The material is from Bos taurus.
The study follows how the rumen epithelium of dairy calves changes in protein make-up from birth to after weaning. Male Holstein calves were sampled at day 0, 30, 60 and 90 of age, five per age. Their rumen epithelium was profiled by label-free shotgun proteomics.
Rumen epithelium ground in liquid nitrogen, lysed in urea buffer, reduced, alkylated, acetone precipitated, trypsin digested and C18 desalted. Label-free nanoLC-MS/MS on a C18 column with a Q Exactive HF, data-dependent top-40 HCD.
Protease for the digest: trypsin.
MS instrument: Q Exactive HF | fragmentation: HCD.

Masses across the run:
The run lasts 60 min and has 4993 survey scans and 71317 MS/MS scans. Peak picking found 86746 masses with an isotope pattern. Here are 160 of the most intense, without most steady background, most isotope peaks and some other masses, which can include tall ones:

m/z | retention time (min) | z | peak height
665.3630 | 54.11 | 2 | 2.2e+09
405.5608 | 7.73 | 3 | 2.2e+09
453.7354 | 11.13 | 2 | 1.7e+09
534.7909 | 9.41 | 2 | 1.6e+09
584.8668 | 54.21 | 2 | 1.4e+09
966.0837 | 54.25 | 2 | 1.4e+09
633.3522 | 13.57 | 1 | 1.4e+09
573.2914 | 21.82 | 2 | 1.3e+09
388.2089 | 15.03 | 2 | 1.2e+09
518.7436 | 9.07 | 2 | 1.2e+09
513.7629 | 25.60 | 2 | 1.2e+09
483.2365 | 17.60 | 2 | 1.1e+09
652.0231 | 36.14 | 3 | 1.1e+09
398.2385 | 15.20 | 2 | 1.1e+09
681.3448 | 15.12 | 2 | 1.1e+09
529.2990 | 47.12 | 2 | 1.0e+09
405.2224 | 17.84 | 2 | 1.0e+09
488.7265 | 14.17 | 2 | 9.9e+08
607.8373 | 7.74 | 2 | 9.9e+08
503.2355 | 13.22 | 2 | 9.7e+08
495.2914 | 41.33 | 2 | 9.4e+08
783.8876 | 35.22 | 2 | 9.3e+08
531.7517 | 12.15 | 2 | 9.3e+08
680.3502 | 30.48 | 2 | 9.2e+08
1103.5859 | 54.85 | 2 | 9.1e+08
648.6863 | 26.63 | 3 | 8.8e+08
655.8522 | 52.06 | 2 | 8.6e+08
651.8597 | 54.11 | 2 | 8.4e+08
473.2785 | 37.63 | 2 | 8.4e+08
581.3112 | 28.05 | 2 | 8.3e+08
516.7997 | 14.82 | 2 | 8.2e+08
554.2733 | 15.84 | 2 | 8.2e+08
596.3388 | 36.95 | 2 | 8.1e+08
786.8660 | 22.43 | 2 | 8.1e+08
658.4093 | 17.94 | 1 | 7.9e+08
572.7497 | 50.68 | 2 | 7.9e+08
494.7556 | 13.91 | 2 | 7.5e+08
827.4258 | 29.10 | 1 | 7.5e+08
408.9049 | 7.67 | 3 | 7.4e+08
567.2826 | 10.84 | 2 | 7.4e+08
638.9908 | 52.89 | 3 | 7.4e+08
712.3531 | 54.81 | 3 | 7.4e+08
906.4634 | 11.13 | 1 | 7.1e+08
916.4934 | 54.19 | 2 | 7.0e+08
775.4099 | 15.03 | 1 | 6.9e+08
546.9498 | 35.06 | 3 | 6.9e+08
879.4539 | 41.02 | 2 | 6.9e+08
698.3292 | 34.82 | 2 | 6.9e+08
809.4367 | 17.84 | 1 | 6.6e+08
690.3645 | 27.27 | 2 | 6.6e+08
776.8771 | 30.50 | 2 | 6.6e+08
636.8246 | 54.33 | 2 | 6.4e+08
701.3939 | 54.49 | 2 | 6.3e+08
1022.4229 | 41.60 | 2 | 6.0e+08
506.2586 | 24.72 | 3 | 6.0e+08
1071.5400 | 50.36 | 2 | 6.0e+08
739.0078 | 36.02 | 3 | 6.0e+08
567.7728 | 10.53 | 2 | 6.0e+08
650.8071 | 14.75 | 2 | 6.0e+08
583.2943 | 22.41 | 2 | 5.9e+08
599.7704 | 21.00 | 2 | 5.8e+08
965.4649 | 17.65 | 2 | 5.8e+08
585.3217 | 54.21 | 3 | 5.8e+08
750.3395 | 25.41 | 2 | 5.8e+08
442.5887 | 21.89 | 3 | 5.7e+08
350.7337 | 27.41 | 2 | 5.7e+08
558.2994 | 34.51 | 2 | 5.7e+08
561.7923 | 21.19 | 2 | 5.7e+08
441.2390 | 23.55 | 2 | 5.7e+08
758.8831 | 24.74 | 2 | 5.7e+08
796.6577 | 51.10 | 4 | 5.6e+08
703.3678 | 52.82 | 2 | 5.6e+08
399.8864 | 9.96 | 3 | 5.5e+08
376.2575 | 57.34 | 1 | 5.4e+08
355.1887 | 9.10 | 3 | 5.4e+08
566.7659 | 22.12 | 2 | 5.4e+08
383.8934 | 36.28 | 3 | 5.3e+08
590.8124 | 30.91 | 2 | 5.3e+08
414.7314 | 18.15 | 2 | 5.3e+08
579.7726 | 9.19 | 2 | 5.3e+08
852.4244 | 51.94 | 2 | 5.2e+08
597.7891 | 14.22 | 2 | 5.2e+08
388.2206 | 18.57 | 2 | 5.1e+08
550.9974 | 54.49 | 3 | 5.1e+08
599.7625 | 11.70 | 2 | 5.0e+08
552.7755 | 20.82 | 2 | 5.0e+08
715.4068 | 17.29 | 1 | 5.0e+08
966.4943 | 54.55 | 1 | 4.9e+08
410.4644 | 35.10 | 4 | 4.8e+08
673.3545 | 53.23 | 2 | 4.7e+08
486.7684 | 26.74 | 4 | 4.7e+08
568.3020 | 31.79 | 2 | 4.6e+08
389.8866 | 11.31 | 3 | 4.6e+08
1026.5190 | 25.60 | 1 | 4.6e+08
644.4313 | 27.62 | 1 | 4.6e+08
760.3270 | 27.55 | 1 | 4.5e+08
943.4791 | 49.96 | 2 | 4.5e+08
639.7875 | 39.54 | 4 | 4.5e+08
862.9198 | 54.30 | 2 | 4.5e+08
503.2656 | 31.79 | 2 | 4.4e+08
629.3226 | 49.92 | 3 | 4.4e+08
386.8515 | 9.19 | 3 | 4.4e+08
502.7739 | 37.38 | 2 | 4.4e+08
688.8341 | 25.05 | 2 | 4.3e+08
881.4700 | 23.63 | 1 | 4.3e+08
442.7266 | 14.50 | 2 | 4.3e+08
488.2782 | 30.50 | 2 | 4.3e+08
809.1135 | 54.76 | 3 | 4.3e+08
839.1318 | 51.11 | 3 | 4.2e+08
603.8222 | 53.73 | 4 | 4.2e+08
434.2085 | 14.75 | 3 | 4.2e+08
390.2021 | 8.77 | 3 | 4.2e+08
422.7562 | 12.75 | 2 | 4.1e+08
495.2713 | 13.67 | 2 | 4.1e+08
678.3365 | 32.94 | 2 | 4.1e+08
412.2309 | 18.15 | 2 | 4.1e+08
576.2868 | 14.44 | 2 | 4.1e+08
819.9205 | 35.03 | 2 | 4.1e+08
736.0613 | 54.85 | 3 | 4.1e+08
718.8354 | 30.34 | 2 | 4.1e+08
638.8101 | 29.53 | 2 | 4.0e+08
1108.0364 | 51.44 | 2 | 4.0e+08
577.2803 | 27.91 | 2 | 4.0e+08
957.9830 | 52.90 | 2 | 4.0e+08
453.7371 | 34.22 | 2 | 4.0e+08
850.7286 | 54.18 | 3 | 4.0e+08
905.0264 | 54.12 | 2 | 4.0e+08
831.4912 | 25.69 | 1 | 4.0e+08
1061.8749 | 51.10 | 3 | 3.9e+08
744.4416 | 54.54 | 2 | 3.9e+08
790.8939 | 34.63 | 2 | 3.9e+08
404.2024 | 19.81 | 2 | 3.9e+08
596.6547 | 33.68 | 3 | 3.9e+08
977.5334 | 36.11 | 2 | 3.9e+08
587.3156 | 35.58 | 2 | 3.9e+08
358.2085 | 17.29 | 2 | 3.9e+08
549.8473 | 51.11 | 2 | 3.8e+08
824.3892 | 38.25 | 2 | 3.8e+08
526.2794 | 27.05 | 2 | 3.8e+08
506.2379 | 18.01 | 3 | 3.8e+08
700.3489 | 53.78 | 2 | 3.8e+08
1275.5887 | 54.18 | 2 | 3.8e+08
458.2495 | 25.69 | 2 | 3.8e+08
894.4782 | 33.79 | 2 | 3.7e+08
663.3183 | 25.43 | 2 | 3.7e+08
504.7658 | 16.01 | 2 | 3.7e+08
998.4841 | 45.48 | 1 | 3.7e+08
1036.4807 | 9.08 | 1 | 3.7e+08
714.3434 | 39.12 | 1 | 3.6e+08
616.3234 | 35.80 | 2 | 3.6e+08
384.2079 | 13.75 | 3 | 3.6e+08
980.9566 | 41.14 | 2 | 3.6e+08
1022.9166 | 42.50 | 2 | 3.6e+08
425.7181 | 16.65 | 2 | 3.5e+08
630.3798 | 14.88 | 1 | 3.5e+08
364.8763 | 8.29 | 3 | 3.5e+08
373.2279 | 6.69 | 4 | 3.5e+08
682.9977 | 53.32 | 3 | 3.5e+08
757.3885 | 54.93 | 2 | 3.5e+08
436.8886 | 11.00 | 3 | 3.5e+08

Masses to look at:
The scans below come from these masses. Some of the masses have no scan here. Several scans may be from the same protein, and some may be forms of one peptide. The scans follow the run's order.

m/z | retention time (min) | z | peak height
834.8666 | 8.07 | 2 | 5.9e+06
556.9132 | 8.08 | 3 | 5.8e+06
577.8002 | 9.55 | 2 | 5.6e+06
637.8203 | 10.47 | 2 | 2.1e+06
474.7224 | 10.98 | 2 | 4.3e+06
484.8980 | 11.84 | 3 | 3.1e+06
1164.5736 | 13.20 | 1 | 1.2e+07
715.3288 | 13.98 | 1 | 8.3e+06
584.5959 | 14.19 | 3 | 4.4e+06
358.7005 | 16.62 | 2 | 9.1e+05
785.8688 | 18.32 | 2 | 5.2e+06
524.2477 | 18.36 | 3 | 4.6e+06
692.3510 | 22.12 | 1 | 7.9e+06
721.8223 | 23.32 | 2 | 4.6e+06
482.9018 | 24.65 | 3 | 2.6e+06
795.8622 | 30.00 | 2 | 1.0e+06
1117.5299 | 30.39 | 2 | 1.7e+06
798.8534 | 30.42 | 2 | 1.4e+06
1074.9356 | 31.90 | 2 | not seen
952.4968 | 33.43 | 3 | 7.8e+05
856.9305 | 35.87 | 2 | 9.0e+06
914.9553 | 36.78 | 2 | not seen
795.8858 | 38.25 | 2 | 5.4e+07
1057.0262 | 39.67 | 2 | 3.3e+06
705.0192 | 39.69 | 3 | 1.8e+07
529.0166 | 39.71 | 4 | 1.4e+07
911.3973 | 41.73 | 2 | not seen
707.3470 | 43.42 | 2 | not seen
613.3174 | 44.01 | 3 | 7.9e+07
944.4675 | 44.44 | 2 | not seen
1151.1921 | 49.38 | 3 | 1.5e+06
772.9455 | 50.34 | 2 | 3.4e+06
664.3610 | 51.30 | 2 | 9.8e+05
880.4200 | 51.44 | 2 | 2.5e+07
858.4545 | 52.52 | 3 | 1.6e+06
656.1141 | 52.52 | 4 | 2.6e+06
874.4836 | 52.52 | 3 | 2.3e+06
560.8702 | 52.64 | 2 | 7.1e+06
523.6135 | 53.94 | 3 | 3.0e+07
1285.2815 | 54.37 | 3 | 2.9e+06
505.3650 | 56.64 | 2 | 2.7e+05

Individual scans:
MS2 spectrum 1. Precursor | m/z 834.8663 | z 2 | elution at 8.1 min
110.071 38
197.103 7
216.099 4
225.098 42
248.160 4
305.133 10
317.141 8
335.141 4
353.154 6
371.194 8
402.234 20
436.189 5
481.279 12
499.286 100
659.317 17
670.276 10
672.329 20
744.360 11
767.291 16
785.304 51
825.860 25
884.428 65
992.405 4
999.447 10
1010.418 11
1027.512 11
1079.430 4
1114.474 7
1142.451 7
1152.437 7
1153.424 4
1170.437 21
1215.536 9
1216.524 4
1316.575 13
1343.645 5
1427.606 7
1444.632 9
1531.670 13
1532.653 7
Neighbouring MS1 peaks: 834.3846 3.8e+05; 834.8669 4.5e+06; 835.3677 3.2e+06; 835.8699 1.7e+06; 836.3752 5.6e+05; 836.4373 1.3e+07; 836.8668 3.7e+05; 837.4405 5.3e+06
Labelled peaks: 248.16 y2 | 402.23 y4 | 499.29 y5 | 659.32 y6 | 884.43 y8 | 999.45 y9 | 1114.47 y10 | 1215.54 y11 | 1316.58 y12 | 1444.63 y13 | 1531.67 y14 | 225.10 b2 | 353.15 b3 | 670.28 b6 | 785.30 b7 | 1010.42 b9 | 1170.44 b10 | 481.28 y5-H2O | 1427.61 y13-NH3 | 335.14 b3-H2O | 436.19 b4-H2O | 767.29 b7-H2O | 992.41 b9-H2O | 1152.44 b10-H2O | 1153.42 b10-NH3 | 197.10 a2 | 1142.45 a10 | 825.86 prec-H2O^2 | 216.10 internal SQ | 110.07 imm(H)
Likeliest peptide: HSQTTDDPQC(cam)PPGTK
Confidence: 99%
Alternative assignments: none found

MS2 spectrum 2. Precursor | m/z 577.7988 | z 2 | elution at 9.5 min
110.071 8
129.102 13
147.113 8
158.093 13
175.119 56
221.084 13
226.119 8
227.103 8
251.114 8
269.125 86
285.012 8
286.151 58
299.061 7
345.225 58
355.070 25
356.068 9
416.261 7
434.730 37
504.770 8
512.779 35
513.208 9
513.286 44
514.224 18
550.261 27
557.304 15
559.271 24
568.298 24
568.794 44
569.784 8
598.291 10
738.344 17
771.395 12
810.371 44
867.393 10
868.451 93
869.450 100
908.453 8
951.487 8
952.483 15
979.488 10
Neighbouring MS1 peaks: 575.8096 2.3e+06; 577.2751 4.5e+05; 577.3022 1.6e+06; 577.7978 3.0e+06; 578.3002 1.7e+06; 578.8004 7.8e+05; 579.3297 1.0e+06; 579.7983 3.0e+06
Labelled peaks: 175.12 y1 | 345.23 y3 | 557.30 y5 | 869.45 y8 | 286.15 b2 | 598.29 b5 | 810.37 b7 | 867.39 b8 | 158.09 y1-NH3 | 504.77 y9-NH3^2 | 269.13 b2-NH3 | 568.79 prec-H2O^2 | 226.12 internal QP
Likeliest peptide: ERPSQPDGLR
Confidence: 99%
Alternative assignments: none found

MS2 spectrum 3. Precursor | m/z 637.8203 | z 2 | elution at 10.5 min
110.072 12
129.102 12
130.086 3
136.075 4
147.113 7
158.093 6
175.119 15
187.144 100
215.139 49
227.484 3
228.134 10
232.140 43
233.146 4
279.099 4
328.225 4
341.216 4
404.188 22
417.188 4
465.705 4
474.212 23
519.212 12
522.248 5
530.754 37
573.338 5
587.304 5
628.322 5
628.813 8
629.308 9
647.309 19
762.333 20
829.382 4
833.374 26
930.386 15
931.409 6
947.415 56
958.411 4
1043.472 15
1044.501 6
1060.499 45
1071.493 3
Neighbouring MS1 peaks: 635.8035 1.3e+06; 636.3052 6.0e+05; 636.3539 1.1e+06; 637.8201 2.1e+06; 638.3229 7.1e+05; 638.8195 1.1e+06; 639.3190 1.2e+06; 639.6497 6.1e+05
Labelled peaks: 175.12 y1 | 232.14 y2 | 404.19 y4 | 519.21 y5 | 647.31 y6 | 762.33 y7 | 833.37 y8 | 417.19 y8^2 | 947.42 y9 | 474.21 y9^2 | 1060.50 y10 | 530.75 y10^2 | 215.14 b2 | 328.23 b3 | 522.25 b10^2 | 158.09 y1-NH3 | 930.39 y9-NH3 | 1043.47 y10-NH3 | 187.14 a2 | 628.81 prec-H2O^2 | 629.31 prec-NH3^2 | 228.13 internal IN | 341.22 internal IIN
Likeliest peptide: TIINADKDGDGR
Confidence: 99%
Alternative assignments: none found

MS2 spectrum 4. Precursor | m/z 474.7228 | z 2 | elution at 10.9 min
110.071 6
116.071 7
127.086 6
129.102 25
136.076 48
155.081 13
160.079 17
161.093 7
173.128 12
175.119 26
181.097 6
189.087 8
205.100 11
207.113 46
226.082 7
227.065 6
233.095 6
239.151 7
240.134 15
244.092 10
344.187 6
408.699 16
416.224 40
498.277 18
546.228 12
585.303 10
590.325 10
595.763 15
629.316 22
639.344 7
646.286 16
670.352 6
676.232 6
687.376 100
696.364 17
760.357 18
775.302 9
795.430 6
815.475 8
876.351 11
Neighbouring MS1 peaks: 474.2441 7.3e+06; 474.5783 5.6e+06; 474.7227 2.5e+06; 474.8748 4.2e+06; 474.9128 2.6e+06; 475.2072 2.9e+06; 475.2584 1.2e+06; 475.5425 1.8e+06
Labelled peaks: 175.12 y1 | 498.28 y4 | 629.32 y5 | 760.36 y6 | 189.09 b2 | 161.09 a2 | 110.07 imm(H)
Likeliest peptide: STMMSVHR
Confidence: 98%
Alternative assignments: none found

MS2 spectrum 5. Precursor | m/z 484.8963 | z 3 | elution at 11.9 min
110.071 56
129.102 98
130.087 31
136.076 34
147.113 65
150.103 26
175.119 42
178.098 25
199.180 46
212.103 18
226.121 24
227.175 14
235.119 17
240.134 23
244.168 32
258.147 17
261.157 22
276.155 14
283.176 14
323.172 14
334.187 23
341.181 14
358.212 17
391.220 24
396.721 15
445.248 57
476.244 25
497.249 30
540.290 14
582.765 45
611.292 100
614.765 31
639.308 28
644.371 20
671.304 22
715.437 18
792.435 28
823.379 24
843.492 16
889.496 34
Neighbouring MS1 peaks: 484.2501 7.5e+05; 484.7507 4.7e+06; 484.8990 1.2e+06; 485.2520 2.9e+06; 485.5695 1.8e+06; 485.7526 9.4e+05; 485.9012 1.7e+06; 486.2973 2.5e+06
Labelled peaks: 175.12 y1 | 358.21 b4 | 240.13 b3-NH3 | 341.18 b4-NH3
Likeliest peptide: KGATC(cam)INDVN(deam)GFR
Confidence: 25%
Alternative assignments: LQEYHSQYQEK [25%]; KGATC(cam)IN(deam)DVNGFR [5%]

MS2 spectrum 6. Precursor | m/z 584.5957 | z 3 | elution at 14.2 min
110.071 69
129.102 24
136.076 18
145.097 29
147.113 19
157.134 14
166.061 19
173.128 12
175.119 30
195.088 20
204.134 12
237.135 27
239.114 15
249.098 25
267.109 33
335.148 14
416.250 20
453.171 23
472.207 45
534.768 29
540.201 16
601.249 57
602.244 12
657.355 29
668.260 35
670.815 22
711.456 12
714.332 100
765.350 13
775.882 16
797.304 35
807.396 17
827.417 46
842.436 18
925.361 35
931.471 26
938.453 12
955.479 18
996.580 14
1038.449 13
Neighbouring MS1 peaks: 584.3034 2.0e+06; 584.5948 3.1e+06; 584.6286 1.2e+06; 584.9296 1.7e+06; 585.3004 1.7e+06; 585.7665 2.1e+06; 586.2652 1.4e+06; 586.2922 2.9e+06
Labelled peaks: 175.12 y1 | 335.15 y2 | 472.21 y3 | 601.25 y4 | 714.33 y5 | 827.42 y6 | 955.48 y7 | 267.11 b2 | 453.17 b4 | 540.20 b5 | 668.26 b6 | 797.30 b7 | 925.36 b8 | 1038.45 b9 | 938.45 y7-NH3 | 249.10 b2-H2O | 239.11 a2 | 110.07 imm(H)
Likeliest peptide: HEGESQEQILEHC(cam)R
Confidence: 99%
Alternative assignments: none found

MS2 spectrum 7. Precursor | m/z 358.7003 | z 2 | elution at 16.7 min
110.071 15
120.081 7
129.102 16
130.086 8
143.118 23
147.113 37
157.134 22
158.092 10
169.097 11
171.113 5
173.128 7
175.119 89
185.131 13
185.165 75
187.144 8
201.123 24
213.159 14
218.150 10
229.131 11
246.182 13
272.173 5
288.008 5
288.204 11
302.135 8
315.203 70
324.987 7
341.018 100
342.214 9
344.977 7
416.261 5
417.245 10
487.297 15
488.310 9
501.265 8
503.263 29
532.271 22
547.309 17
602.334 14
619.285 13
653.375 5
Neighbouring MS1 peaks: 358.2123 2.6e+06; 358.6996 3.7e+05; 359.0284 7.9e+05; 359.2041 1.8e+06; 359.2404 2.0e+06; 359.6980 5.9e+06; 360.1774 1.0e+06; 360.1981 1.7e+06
Labelled peaks: no ion series assigned
Likeliest peptide: none found

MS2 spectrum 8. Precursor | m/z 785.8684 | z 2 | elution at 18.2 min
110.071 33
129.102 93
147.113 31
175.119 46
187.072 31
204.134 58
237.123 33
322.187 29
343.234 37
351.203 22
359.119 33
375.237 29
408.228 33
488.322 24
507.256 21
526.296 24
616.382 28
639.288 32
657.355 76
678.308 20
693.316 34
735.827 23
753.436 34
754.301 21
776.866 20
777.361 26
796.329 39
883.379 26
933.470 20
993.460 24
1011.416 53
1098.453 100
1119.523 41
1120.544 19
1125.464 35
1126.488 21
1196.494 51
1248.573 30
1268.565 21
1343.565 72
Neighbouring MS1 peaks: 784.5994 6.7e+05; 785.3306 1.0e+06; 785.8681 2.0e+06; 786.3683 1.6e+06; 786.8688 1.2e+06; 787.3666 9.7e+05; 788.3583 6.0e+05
Labelled peaks: 147.11 y1 | 204.13 y2 | 351.20 y3 | 408.23 y4 | 639.29 y6 | 1011.42 y9 | 1125.46 y10 | 1196.49 y11 | 1343.57 y12 | 375.24 b3 | 129.10 y1-H2O | 776.87 prec-H2O^2 | 777.36 prec-NH3^2
Likeliest peptide: KVFANQEDC(cam)AGFGK
Confidence: 99%
Alternative assignments: none found
Probable second peptide in the scan: DGEGLSSQC(cam)EC(cam)SIK (2+, m/z 785.32): 359.12 b4 | 507.26 y4 | 796.33 y6 | 1098.45 y9 | 1268.57 y11

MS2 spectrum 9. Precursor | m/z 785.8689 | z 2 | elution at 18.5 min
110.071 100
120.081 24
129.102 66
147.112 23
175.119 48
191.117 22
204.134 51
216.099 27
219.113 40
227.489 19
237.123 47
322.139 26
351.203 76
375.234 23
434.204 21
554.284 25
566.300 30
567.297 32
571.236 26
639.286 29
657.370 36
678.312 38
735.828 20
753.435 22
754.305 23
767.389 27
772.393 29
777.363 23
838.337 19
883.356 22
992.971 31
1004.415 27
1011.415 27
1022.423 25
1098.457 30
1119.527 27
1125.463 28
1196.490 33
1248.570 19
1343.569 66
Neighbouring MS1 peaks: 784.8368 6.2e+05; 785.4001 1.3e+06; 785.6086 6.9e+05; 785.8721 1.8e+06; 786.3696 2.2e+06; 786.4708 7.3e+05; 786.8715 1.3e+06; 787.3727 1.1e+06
Same precursor as scan 8 and at about the same time. The peaks in common include that scan's y1, y2, y3, y6, y9, y10, y11 and y12.
Labelled peaks: 147.11 y1 | 204.13 y2 | 351.20 y3 | 639.29 y6 | 754.31 y7 | 883.36 y8 | 1011.42 y9 | 1125.46 y10 | 1196.49 y11 | 1343.57 y12 | 375.23 b3 | 129.10 y1-H2O | 777.36 prec-NH3^2 | 120.08 imm(F)
Likeliest peptide: KVFANQEDC(cam)AGFGK
Confidence: 99%
Alternative assignments: none found

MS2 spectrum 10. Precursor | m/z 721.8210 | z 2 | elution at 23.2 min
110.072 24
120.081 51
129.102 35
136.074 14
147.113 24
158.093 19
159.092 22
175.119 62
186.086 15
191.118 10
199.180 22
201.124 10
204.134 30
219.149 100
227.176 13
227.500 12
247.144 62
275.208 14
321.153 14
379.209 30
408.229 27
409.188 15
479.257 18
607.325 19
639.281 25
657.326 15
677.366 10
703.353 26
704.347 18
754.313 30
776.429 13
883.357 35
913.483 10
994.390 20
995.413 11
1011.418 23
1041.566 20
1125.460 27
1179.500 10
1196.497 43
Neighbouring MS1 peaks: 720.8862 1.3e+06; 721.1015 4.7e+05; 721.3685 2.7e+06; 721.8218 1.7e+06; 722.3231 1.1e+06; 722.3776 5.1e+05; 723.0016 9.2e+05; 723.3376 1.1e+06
Relative to scan 8, the neutral mass is about 128.09 Da lighter. Shared peaks include scan 8's y1, y2, y4, y6, y9, y10 and y11. Moved by the same mass: that scan's b3 to 247.14 (b2 here).
Labelled peaks: 147.11 y1 | 204.13 y2 | 408.23 y4 | 479.26 y5 | 639.28 y6 | 754.31 y7 | 883.36 y8 | 1011.42 y9 | 1125.46 y10 | 1196.50 y11 | 247.14 b2 | 129.10 y1-H2O | 994.39 y9-NH3 | 219.15 a2 | 158.09 internal AN-CO | 186.09 internal AN | 120.08 imm(F)
Likeliest peptide: VFANQEDC(cam)AGFGK
Confidence: 99%
Alternative assignments: none found

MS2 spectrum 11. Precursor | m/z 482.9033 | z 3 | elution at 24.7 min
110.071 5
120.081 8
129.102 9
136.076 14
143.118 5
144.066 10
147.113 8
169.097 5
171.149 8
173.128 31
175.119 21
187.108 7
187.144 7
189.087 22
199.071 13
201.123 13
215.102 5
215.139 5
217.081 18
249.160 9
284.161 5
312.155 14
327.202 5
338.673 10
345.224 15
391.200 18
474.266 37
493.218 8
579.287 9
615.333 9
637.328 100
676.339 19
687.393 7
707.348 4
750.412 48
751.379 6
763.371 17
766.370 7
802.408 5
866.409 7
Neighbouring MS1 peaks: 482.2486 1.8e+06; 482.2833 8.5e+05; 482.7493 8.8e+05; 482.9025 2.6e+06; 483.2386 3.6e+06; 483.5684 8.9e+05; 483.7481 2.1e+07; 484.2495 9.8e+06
Labelled peaks: 147.11 y1 | 615.33 y5 | 129.10 y1-H2O
Likeliest peptide: VC(cam)EWKEPEELK
Confidence: 60%
Alternative assignments: SPNLSKC(cam)GEELGR [10%]

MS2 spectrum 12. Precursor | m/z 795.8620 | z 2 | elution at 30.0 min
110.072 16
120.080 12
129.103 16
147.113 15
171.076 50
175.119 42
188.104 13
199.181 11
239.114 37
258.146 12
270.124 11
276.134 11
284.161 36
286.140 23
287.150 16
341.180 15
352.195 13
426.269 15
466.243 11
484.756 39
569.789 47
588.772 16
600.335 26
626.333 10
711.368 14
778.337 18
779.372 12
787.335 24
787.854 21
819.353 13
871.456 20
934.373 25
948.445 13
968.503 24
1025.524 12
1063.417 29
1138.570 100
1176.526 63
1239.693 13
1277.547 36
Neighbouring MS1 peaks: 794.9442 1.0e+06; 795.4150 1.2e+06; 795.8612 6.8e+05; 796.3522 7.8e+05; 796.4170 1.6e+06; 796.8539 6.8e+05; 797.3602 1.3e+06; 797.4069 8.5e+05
Labelled peaks: 147.11 y1 | 948.45 y7 | 1176.53 y9 | 588.77 y9^2 | 286.14 b3 | 129.10 y1-H2O | 258.15 a3 | 787.34 prec-NH3^2
Likeliest peptide: DGIEPMWEDEKNK
Confidence: 65%
Alternative assignments: none found
Probable second peptide in the scan: QWTLEDEEEQER (2+, m/z 796.34): 175.12 y1 | 819.35 y6 | 934.37 y7 | 1063.42 y8 | 1277.55 y10

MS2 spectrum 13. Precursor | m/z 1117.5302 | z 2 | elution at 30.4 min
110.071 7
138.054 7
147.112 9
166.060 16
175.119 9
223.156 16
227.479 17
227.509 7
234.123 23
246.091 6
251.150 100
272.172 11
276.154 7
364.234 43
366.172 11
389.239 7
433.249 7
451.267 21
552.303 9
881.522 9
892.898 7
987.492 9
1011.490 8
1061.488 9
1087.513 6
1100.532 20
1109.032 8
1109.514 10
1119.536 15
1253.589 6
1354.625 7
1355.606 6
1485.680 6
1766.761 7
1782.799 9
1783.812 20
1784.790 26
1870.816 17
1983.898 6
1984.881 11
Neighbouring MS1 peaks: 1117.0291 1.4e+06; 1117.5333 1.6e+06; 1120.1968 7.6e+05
Labelled peaks: 147.11 y1 | 276.15 y2 | 389.24 y3 | 552.30 y4 | 1354.63 y11 | 1870.82 y16 | 1983.90 y17 | 251.15 b2 | 364.23 b3 | 451.27 b4 | 1766.76 y15-NH3 | 223.16 a2 | 246.09 internal NM | 110.07 imm(H)
Likeliest peptide: LHISPSNMTNQNTN(deam)EYLEK
Confidence: 30%
Alternative assignments: LHISPSNMTN(deam)QNTNEYLEK [20%]; LHISPSNMTNQN(deam)TNEYLEK [20%]; LHISPSNMTNQ(deam)NTNEYLEK [10%]

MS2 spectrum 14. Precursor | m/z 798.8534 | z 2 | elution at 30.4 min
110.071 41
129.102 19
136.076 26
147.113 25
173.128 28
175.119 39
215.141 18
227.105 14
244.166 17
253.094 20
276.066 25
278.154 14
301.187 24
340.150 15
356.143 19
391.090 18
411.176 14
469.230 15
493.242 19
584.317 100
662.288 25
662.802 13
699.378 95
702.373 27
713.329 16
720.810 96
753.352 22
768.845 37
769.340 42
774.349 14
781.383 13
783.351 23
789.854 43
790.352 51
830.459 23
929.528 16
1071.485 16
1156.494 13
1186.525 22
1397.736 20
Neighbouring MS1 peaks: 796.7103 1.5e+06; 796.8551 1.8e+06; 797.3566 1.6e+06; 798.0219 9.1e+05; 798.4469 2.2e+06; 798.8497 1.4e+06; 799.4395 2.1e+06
Labelled peaks: 147.11 y1 | 278.15 y2 | 713.33 y6 | 1071.49 y9 | 1186.53 y10 | 662.29 y11^2 | 411.18 b3 | 1156.49 b10 | 129.10 y1-H2O | 789.85 prec-H2O^2 | 790.35 prec-NH3^2 | 110.07 imm(H) | 136.08 imm(Y)
Likeliest peptide: SWHDMQVSNAYMK
Confidence: 99%
Alternative assignments: none found

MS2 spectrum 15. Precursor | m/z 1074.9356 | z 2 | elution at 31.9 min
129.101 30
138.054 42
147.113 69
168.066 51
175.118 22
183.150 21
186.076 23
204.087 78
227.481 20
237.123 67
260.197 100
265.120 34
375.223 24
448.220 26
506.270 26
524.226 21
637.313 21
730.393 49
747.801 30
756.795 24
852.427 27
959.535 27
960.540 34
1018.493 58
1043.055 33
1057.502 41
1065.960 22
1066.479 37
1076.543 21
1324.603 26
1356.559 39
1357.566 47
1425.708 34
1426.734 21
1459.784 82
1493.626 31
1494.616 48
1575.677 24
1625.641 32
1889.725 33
Labelled peaks: 147.11 y1 | 260.20 y2 | 375.22 y3 | 506.27 y4 | 637.31 y5 | 1357.57 y11 | 1494.62 y12 | 747.80 y12^2 | 1625.64 y13 | 265.12 b2 | 524.23 b5 | 756.80 b13^2 | 237.12 a2
Likeliest peptide: TYAGMMHSSC(cam)Q(deam)QEMMDIK
Confidence: 50%
Alternative assignments: TYAGMMHSSC(cam)QQ(deam)EMMDIK [40%]

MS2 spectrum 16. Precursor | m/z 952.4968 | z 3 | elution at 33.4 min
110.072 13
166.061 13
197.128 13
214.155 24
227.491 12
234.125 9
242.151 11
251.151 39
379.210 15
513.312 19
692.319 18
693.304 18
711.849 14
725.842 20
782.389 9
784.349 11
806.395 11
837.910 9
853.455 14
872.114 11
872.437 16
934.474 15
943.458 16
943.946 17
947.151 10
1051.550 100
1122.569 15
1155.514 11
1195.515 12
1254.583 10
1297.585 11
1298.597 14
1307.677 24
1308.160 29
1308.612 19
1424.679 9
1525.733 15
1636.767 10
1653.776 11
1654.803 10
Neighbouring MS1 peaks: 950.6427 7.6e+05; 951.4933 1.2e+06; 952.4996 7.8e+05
Labelled peaks: 513.31 y4 | 853.46 y7 | 1051.55 y9 | 1122.57 y20^2 | 1307.68 y24^2 | 872.11 y24^3 | 242.15 b2 | 943.46 y17-H2O^2 | 806.40 b8-H2O | 711.85 b14-NH3^2 | 837.91 b16-NH3^2 | 214.16 a2 | 110.07 imm(H)
Likeliest peptide: QLPTATPDKTEVTGDHIPTPQDLPQR
Confidence: 60%
Alternative assignments: none found
Probable second peptide in the scan: LHQTGIVNAWTSGNYDK (2+, m/z 952.46): 251.15 b2 | 379.21 b3 | 784.35 y7 | 1155.51 y10 | 1254.58 y11 | 1424.68 y13 | 1525.73 y14

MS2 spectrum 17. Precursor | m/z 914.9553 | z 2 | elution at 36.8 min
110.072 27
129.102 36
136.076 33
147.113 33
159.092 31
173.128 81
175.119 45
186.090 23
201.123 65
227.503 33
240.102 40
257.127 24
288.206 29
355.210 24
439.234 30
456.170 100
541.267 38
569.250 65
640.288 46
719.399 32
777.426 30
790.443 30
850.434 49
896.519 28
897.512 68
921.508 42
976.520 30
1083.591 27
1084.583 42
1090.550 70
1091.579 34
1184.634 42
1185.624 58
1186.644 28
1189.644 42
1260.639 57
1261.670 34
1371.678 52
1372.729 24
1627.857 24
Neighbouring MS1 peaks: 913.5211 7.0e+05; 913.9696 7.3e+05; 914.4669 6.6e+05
Labelled peaks: 147.11 y1 | 355.21 y3 | 719.40 y7 | 790.44 y8 | 976.52 y9 | 1090.55 y10 | 1189.64 y11 | 1260.64 y12 | 240.10 b2 | 456.17 b4 | 569.25 b5 | 640.29 b6 | 129.10 y1-H2O | 201.12 y2-NH3 | 850.43 y16-H2O^2 | 110.07 imm(H) | 159.09 imm(W)
Likeliest peptide: (pyro)-QQTDIAVNWAGGLHHAK
Confidence: 99%
Alternative assignments: none found

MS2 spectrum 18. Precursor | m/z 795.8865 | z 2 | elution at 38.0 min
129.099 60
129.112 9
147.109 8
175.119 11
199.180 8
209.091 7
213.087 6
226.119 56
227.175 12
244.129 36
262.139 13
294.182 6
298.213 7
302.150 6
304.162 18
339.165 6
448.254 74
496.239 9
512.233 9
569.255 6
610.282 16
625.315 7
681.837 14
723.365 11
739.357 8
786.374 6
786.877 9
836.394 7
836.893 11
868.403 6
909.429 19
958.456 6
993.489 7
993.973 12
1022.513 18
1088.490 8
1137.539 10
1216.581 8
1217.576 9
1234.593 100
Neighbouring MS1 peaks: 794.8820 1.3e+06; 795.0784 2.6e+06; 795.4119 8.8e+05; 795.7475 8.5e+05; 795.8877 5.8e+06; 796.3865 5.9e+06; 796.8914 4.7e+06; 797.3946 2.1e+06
Labelled peaks: 262.14 y2 | 496.24 y4 | 610.28 y5 | 723.37 y6 | 909.43 y8 | 1022.51 y9 | 1137.54 y10 | 1234.59 y11 | 569.26 b5 | 739.36 b7 | 868.40 b8 | 244.13 y2-H2O | 1216.58 y11-H2O | 1217.58 y11-NH3 | 339.17 b3-H2O | 786.88 prec-H2O^2 | 213.09 internal PD | 512.23 internal PDLGE | 625.32 internal PDLGEI
Likeliest peptide: (ac)-ADKPDLGEINSFDK
Confidence: 99%
Alternative assignments: none found

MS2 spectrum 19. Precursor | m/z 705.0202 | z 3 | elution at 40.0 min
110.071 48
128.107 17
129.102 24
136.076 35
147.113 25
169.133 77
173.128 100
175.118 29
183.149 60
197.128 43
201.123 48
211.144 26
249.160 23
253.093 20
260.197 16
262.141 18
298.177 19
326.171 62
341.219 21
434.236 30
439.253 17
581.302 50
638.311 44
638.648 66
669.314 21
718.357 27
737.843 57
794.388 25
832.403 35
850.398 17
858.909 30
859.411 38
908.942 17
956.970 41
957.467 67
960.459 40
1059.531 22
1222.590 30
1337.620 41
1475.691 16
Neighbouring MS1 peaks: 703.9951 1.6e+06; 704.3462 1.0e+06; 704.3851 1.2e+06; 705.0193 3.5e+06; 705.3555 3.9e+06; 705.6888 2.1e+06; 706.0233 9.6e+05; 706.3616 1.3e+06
Labelled peaks: 175.12 y1 | 434.24 y4 | 581.30 y5 | 718.36 y6 | 832.40 y7 | 960.46 y8 | 1059.53 y9 | 1222.59 y10 | 1337.62 y11 | 669.31 y11^2 | 737.84 y12^2 | 794.39 y13^2 | 858.91 y14^2 | 956.97 y16^2 | 638.31 y16^3 | 201.12 b2 | 298.18 b3 | 850.40 y14-NH3^2 | 173.13 a2 | 169.13 internal PV-CO | 197.13 internal PV | 253.09 internal HD | 326.17 internal PVE | 439.25 internal PVEL | 110.07 imm(H) | 136.08 imm(Y) | 638.65 y16^3 13C | 859.41 y14^2 13C | 957.47 y16^2 13C
Likeliest peptide: VTPVELHDYVQNHFTSAR
Confidence: 99%
Alternative assignments: none found

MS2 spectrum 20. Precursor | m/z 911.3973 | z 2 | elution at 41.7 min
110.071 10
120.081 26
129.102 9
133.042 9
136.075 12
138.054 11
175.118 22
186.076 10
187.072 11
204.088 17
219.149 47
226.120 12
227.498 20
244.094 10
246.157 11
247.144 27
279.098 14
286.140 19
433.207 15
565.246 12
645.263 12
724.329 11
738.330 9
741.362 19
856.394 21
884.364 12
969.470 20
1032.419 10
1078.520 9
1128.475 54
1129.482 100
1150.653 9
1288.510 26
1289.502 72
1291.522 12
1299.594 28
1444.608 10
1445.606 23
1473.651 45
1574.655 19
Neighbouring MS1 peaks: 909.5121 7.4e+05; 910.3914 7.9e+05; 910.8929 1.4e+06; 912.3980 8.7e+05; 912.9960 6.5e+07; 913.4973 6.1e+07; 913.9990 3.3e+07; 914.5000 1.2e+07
Labelled peaks: no ion series assigned
Likeliest peptide: no confident match

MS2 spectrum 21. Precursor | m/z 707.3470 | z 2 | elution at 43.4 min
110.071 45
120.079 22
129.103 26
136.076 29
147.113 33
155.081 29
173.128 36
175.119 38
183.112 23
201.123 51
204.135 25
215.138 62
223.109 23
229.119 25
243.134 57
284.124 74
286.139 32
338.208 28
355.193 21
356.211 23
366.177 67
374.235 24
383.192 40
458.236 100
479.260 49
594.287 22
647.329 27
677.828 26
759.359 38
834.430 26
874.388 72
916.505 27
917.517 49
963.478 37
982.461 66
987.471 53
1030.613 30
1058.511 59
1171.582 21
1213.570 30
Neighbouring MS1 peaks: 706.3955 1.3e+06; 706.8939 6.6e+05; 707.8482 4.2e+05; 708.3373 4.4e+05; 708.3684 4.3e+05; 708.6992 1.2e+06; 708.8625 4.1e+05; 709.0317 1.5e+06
Labelled peaks: 147.11 y1 | 834.43 y7 | 963.48 y8 | 1213.57 y10 | 201.12 b2 | 129.10 y1-H2O | 183.11 b2-H2O | 173.13 a2 | 136.08 imm(Y)
Likeliest peptide: LSSYEEMLQSVK
Confidence: 90%
Alternative assignments: none found
Probable second peptide in the scan: ELLALDSVDPEGR (2+, m/z 707.36): 175.12 y1 | 243.13 b2 | 458.24 y4 | 759.36 y7 | 874.39 y8 | 987.47 y9 | 1058.51 y10

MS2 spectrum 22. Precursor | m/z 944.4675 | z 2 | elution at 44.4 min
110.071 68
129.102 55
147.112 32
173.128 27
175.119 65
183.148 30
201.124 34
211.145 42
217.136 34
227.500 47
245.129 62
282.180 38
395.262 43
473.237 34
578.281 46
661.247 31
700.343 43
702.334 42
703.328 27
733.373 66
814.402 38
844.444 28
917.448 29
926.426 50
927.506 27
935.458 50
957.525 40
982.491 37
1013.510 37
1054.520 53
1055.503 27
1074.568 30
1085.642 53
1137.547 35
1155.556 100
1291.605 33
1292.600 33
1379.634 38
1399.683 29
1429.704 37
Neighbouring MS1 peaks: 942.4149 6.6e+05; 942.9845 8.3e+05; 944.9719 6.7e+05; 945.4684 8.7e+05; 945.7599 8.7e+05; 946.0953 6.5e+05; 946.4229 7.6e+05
Labelled peaks: 733.37 y6 | 917.45 b10 | 1054.52 b11 | 1155.56 b12 | 578.28 b12^2 | 1399.68 b14 | 700.34 b14^2 | 814.40 b16^2 | 1137.55 b12-H2O | 935.46 prec-H2O^2 | 473.24 internal PFID | 110.07 imm(H)
Likeliest peptide: KSMAASGNLGHTPFIDEL
Confidence: 90%
Alternative assignments: none found

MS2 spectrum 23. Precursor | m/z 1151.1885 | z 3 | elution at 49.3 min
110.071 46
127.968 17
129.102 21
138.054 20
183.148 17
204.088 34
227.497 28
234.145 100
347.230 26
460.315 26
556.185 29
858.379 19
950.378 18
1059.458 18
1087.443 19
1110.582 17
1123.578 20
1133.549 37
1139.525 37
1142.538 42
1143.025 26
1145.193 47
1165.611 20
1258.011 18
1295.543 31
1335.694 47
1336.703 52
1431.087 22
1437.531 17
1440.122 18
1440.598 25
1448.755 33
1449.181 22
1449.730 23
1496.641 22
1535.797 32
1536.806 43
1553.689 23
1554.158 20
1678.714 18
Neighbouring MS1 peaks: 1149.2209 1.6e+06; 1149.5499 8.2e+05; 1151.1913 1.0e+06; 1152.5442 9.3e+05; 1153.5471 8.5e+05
Labelled peaks: 234.15 y2 | 347.23 y3 | 460.32 y4 | 1335.69 y15 | 1448.76 y16 | 1535.80 y17 | 1110.58 y23^2 | 556.19 b4 | 1087.44 b18^2 | 1295.54 b24^2 | 1496.64 b28^2 | 129.10 y1-H2O | 1165.61 y24-H2O^2 | 1258.01 b23-H2O^2 | 1431.09 b27-H2O^2 | 1145.19 prec-H2O^3 | 110.07 imm(H) | 1336.70 y15 13C | 1536.81 y17 13C
Likeliest peptide: EC(cam)EHC(cam)DC(cam)LQGFQ(deam)LTHSLGGGTGSGMGTLLISK
Confidence: 45%
Alternative assignments: EC(cam)EHC(cam)DC(cam)LQGFQLTHSLGGGTGSGMGTLLISK picked at isotope +1 [25%]; EC(cam)EHC(cam)DC(cam)LQ(deam)GFQLTHSLGGGTGSGMGTLLISK [10%]

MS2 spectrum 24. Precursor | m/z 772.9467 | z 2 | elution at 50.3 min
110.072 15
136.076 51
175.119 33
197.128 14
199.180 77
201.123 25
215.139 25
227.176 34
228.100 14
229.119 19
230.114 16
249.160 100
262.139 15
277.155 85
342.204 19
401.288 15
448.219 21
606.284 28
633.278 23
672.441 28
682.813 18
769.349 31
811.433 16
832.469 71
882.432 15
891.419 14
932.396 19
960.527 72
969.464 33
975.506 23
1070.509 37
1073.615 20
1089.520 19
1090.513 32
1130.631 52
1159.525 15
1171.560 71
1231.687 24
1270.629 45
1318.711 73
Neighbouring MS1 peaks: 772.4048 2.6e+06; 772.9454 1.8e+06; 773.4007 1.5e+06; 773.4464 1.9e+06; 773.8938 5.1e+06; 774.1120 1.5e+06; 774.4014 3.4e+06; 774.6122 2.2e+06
Labelled peaks: 175.12 y1 | 401.29 y3 | 672.44 y6 | 832.47 y7 | 960.53 y8 | 1073.62 y9 | 1130.63 y10 | 1231.69 y11 | 1318.71 y12 | 227.18 b2 | 199.18 a2
Likeliest peptide: LLSTGLQC(cam)SALLLR
Confidence: 99%
Alternative assignments: none found
Probable second peptide in the scan: LYVTTSLYSAWDK (2+, m/z 773.89): 262.14 y2 | 277.16 b2 | 448.22 y3 | 606.28 y5 | 769.35 y6 | 882.43 y7 | 969.46 y8 | 1070.51 y9 | 1171.56 y10 | 1270.63 y11

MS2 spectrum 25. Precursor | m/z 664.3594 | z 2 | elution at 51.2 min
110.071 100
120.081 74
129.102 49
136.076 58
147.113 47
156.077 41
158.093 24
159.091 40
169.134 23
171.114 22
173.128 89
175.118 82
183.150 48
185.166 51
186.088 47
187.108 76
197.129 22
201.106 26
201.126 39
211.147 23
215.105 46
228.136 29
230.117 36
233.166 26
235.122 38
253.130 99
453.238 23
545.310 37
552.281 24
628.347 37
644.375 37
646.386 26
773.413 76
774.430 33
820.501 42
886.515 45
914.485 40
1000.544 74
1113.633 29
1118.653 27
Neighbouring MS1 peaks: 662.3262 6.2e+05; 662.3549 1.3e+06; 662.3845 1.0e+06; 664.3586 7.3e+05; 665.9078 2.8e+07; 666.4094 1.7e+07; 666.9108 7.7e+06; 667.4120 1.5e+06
Labelled peaks: 175.12 y1 | 545.31 y4 | 644.38 y5 | 773.41 y6 | 886.52 y7 | 1000.54 y8 | 1113.63 y9 | 215.11 b2 | 158.09 y1-NH3 | 187.11 a2
Likeliest peptide: DVLNLEVLEQR
Confidence: 90%
Alternative assignments: none found

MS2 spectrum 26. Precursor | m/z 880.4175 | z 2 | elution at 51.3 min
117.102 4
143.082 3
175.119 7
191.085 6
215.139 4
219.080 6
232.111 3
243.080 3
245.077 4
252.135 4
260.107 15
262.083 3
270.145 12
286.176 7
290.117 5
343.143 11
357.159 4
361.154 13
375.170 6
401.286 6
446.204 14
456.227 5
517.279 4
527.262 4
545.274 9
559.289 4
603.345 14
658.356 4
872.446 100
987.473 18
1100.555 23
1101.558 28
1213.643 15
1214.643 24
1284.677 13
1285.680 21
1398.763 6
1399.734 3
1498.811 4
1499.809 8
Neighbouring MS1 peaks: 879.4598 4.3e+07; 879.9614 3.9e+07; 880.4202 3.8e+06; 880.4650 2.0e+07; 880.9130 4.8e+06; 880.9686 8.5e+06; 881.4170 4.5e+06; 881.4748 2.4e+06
Labelled peaks: 219.08 b2 | 290.12 b3 | 361.15 b4 | 343.14 b4-H2O | 191.09 a2
Likeliest peptide: SMAASGNLGHTPFIDEL
Confidence: 60%
Alternative assignments: none found

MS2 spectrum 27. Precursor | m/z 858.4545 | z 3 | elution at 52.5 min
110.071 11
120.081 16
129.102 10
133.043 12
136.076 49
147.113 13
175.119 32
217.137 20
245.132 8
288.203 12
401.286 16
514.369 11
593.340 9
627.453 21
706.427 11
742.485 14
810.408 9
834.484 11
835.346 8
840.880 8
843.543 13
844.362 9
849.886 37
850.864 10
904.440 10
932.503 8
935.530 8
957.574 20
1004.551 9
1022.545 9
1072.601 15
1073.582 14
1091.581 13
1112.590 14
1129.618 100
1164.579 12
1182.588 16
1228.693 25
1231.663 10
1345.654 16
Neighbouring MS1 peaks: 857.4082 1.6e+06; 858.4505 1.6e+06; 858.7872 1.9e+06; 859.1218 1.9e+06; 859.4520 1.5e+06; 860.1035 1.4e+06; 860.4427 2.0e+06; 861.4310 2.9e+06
Labelled peaks: 175.12 y1 | 288.20 y2 | 401.29 y3 | 514.37 y4 | 627.45 y5 | 742.49 y6 | 957.57 y8 | 1072.60 y9 | 1129.62 y10 | 1228.69 y11 | 593.34 b6 | 706.43 b7 | 834.48 b9 | 935.53 b10 | 1182.59 b12 | 1345.65 b13 | 1112.59 y10-NH3 | 1004.55 b11-H2O | 1164.58 b12-H2O | 110.07 imm(H) | 133.04 imm(C(cam)) | 136.08 imm(Y)
Likeliest peptide: AASIIHLGATSC(cam)YVGDNTDLIILR
Confidence: 99%
Alternative assignments: none found

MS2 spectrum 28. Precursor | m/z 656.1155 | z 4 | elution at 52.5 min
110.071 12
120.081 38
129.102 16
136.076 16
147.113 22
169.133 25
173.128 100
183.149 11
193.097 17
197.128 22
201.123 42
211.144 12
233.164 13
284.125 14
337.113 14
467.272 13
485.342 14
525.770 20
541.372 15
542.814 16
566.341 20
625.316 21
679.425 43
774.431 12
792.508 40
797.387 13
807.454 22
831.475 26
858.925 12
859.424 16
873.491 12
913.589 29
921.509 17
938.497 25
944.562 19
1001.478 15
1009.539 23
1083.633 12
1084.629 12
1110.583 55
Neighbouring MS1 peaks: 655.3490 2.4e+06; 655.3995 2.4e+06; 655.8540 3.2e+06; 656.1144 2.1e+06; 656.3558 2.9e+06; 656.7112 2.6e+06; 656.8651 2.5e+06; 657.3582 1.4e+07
Labelled peaks: 147.11 y1 | 485.34 y4 | 831.48 y8 | 944.56 y9 | 858.93 y16^2 | 467.27 b4 | 566.34 b5 | 679.43 b6 | 792.51 b7 | 129.10 y1-H2O | 859.42 y16^2 13C
Likeliest peptide: RPNVVLLLADDQDEVLGGMTPLKK
Confidence: 90%
Alternative assignments: none found

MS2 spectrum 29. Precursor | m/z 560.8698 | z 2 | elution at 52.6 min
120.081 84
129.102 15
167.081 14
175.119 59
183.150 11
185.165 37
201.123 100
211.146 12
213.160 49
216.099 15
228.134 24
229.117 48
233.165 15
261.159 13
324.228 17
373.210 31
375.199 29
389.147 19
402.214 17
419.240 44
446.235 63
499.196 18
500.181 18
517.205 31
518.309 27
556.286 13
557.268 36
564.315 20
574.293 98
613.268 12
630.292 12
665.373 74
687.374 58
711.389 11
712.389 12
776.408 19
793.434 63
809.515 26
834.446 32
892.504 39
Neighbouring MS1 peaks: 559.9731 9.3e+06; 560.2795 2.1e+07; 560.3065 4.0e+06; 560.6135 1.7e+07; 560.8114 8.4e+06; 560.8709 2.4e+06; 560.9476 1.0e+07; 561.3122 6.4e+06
Labelled peaks: 373.21 y3 | 809.52 y7 | 213.16 b2 | 129.10 y1-H2O | 185.17 a2
Likeliest peptide: VLVPLLLPEK
Confidence: 90%
Alternative assignments: none found
Probable second peptide in the scan: QMEQISQFLQAAER (3+, m/z 560.28): 175.12 y1 | 375.20 y3 | 389.15 b3 | 446.24 y4 | 517.21 b4 | 574.29 y5 | 630.29 b5 | 687.37 y6 | 834.45 y7

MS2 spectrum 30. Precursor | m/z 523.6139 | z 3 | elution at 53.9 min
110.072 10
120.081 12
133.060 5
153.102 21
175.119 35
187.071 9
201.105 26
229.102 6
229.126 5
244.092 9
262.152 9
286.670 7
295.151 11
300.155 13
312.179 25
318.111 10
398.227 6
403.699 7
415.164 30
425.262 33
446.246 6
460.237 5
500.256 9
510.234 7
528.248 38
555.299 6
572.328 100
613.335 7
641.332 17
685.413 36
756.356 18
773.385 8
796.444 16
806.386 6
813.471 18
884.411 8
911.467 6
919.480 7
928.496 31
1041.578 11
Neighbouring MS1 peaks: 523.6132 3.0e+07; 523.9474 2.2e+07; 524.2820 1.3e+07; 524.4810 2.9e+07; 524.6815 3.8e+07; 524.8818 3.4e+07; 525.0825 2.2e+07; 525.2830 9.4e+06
Labelled peaks: 572.33 y6 | 286.67 y6^2 | 685.41 y7 | 813.47 y8 | 1041.58 y10 | 555.30 y6-NH3 | 796.44 y8-NH3
Likeliest peptide: (ac)-EPTASDLQLVPGATK
Confidence: 80%
Alternative assignments: none found

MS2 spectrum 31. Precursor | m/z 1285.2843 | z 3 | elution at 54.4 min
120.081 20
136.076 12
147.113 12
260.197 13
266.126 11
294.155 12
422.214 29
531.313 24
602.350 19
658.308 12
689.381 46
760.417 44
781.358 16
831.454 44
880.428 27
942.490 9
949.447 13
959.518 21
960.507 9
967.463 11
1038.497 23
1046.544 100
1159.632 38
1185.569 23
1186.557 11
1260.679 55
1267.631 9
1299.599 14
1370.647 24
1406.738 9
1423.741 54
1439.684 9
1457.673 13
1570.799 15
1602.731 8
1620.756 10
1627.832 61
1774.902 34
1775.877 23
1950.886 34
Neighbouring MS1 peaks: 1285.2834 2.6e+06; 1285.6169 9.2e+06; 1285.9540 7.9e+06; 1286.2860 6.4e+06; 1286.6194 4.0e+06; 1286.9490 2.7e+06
Labelled peaks: 147.11 y1 | 260.20 y2 | 531.31 y5 | 602.35 y6 | 689.38 y7 | 760.42 y8 | 831.45 y9 | 959.52 y10 | 1046.54 y11 | 1159.63 y12 | 1260.68 y13 | 1423.74 y14 | 1570.80 y15 | 1627.83 y16 | 1774.90 y17 | 294.16 b3 | 422.21 b4 | 781.36 b7 | 880.43 b8 | 967.46 b9 | 1038.50 b10 | 1185.57 b11 | 1299.60 b12 | 1370.65 b13 | 1457.67 b14 | 1620.76 b15 | 942.49 y10-NH3 | 949.45 b9-H2O | 1439.68 b14-H2O | 1602.73 b15-H2O | 266.13 internal HQ | 120.08 imm(F) | 136.08 imm(Y)
Likeliest peptide: GVHQPFDVSAFNASYSDSGLFGFYTISQAASAGDVIK
Confidence: 99%
Alternative assignments: none found

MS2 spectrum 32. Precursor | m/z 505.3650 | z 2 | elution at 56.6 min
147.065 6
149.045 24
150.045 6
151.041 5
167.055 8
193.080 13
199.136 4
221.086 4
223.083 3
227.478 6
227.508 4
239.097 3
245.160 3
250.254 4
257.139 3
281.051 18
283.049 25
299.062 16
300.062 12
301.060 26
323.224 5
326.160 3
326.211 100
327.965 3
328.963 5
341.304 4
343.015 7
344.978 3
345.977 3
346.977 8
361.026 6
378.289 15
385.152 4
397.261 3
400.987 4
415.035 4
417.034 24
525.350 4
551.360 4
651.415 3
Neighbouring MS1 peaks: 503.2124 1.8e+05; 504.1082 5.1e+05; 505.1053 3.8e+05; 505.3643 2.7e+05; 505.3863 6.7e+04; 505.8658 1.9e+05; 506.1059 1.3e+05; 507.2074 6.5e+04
Labelled peaks: no ion series assigned
Likeliest peptide: no peptide assigned

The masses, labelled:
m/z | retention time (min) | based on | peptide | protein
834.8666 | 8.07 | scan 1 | HSQTTDDPQC(cam)PPGTK | COL4A1
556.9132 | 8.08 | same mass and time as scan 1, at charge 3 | HSQTTDDPQC(cam)PPGTK | COL4A1
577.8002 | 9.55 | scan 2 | ERPSQPDGLR | EIF4G1
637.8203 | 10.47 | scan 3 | TIINADKDGDGR | PPP3R1
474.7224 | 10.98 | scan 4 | STMMSVHR | ATP5PO
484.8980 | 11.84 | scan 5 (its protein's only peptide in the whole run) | KGATC(cam)INDVN(deam)GFR (only a guess) | Notch2, if the peptide is right (rests on one peptide)
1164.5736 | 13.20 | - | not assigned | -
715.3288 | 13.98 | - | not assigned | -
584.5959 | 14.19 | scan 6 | HEGESQEQILEHC(cam)R | CSAD
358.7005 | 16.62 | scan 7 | not assigned | -
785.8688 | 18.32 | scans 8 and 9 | KVFANQEDC(cam)AGFGK | a variant or close relative of MGST1
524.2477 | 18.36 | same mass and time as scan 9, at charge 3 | KVFANQEDC(cam)AGFGK | a variant or close relative of MGST1
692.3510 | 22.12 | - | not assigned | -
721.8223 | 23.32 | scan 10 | VFANQEDC(cam)AGFGK | a variant or close relative of MGST1
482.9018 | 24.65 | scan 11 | VC(cam)EWKEPEELK (uncertain) | CSAD, if the peptide is right
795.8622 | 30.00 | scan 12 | DGIEPMWEDEKNK (uncertain) | EIF4E, if the peptide is right
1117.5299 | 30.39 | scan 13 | LHISPSNMTNQNTN(deam)EYLEK (site uncertain) | HDAC1
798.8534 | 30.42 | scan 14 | SWHDMQVSNAYMK | TPD52L2
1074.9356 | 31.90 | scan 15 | TYAGMMHSSC(cam)Q(deam)QEMMDIK (site uncertain) | LYPLA1
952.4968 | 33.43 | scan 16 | QLPTATPDKTEVTGDHIPTPQDLPQR (uncertain) | ARPP19, if the peptide is right
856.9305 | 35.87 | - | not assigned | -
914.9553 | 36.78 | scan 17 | (pyro)-QQTDIAVNWAGGLHHAK | HDAC1
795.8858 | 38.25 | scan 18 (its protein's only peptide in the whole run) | (ac)-ADKPDLGEINSFDK | TMSB10 (rests on one peptide)
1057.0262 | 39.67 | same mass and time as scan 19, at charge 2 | VTPVELHDYVQNHFTSAR | UQCRC2
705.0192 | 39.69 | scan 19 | VTPVELHDYVQNHFTSAR | UQCRC2
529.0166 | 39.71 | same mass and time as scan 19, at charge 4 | VTPVELHDYVQNHFTSAR | UQCRC2
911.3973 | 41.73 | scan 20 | not assigned | -
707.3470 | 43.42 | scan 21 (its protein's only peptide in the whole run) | LSSYEEMLQSVK | EXOC1 (rests on one peptide)
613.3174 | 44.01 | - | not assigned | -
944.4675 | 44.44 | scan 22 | KSMAASGNLGHTPFIDEL | UQCRC2
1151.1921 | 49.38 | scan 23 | EC(cam)EHC(cam)DC(cam)LQGFQ(deam)LTHSLGGGTGSGMGTLLISK (only a guess) | TUBB6, if the peptide is right
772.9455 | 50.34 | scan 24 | LLSTGLQC(cam)SALLLR | CSAD
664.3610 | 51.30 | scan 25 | DVLNLEVLEQR | SHTN1
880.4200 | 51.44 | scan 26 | SMAASGNLGHTPFIDEL (uncertain) | UQCRC2, if the peptide is right
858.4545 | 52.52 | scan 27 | AASIIHLGATSC(cam)YVGDNTDLIILR | ADSL
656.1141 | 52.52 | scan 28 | RPNVVLLLADDQDEVLGGMTPLKK | GNS
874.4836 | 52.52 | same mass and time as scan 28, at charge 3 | RPNVVLLLADDQDEVLGGMTPLKK | GNS
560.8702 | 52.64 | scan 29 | VLVPLLLPEK | MPDU1
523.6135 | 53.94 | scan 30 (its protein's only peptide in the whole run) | (ac)-EPTASDLQLVPGATK (uncertain) | TMPRSS9, if the peptide is right (rests on one peptide)
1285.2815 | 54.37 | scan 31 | GVHQPFDVSAFNASYSDSGLFGFYTISQAASAGDVIK | UQCRC2
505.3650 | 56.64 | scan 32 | not assigned | -

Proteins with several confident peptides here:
- Scans 6 and 24: 2 peptides of Cysteine sulfinic acid decarboxylase (CSAD, A0AAA9T8U5). These scans cover residues 82-95 and 326-339 of its 513 residues. Scan 11 may belong here too.
- Scans 8, 9 and 10: 2 peptides of Microsomal glutathione S-transferase 1 (MGST1, F1MXY2) or of its close relatives.
- Scans 13 and 17: 2 peptides of Histone deacetylase 1 (HDAC1, Q32PJ8). These scans cover residues 127-143 and 343-361 of its 482 residues.
- Scans 19, 22 and 31: 3 peptides of Cytochrome b-c1 complex subunit 2, mitochondrial (UQCRC2, P23004). These scans cover residues 200-217, 316-352 and 436-453 of its 453 residues. Scan 26 may belong here too.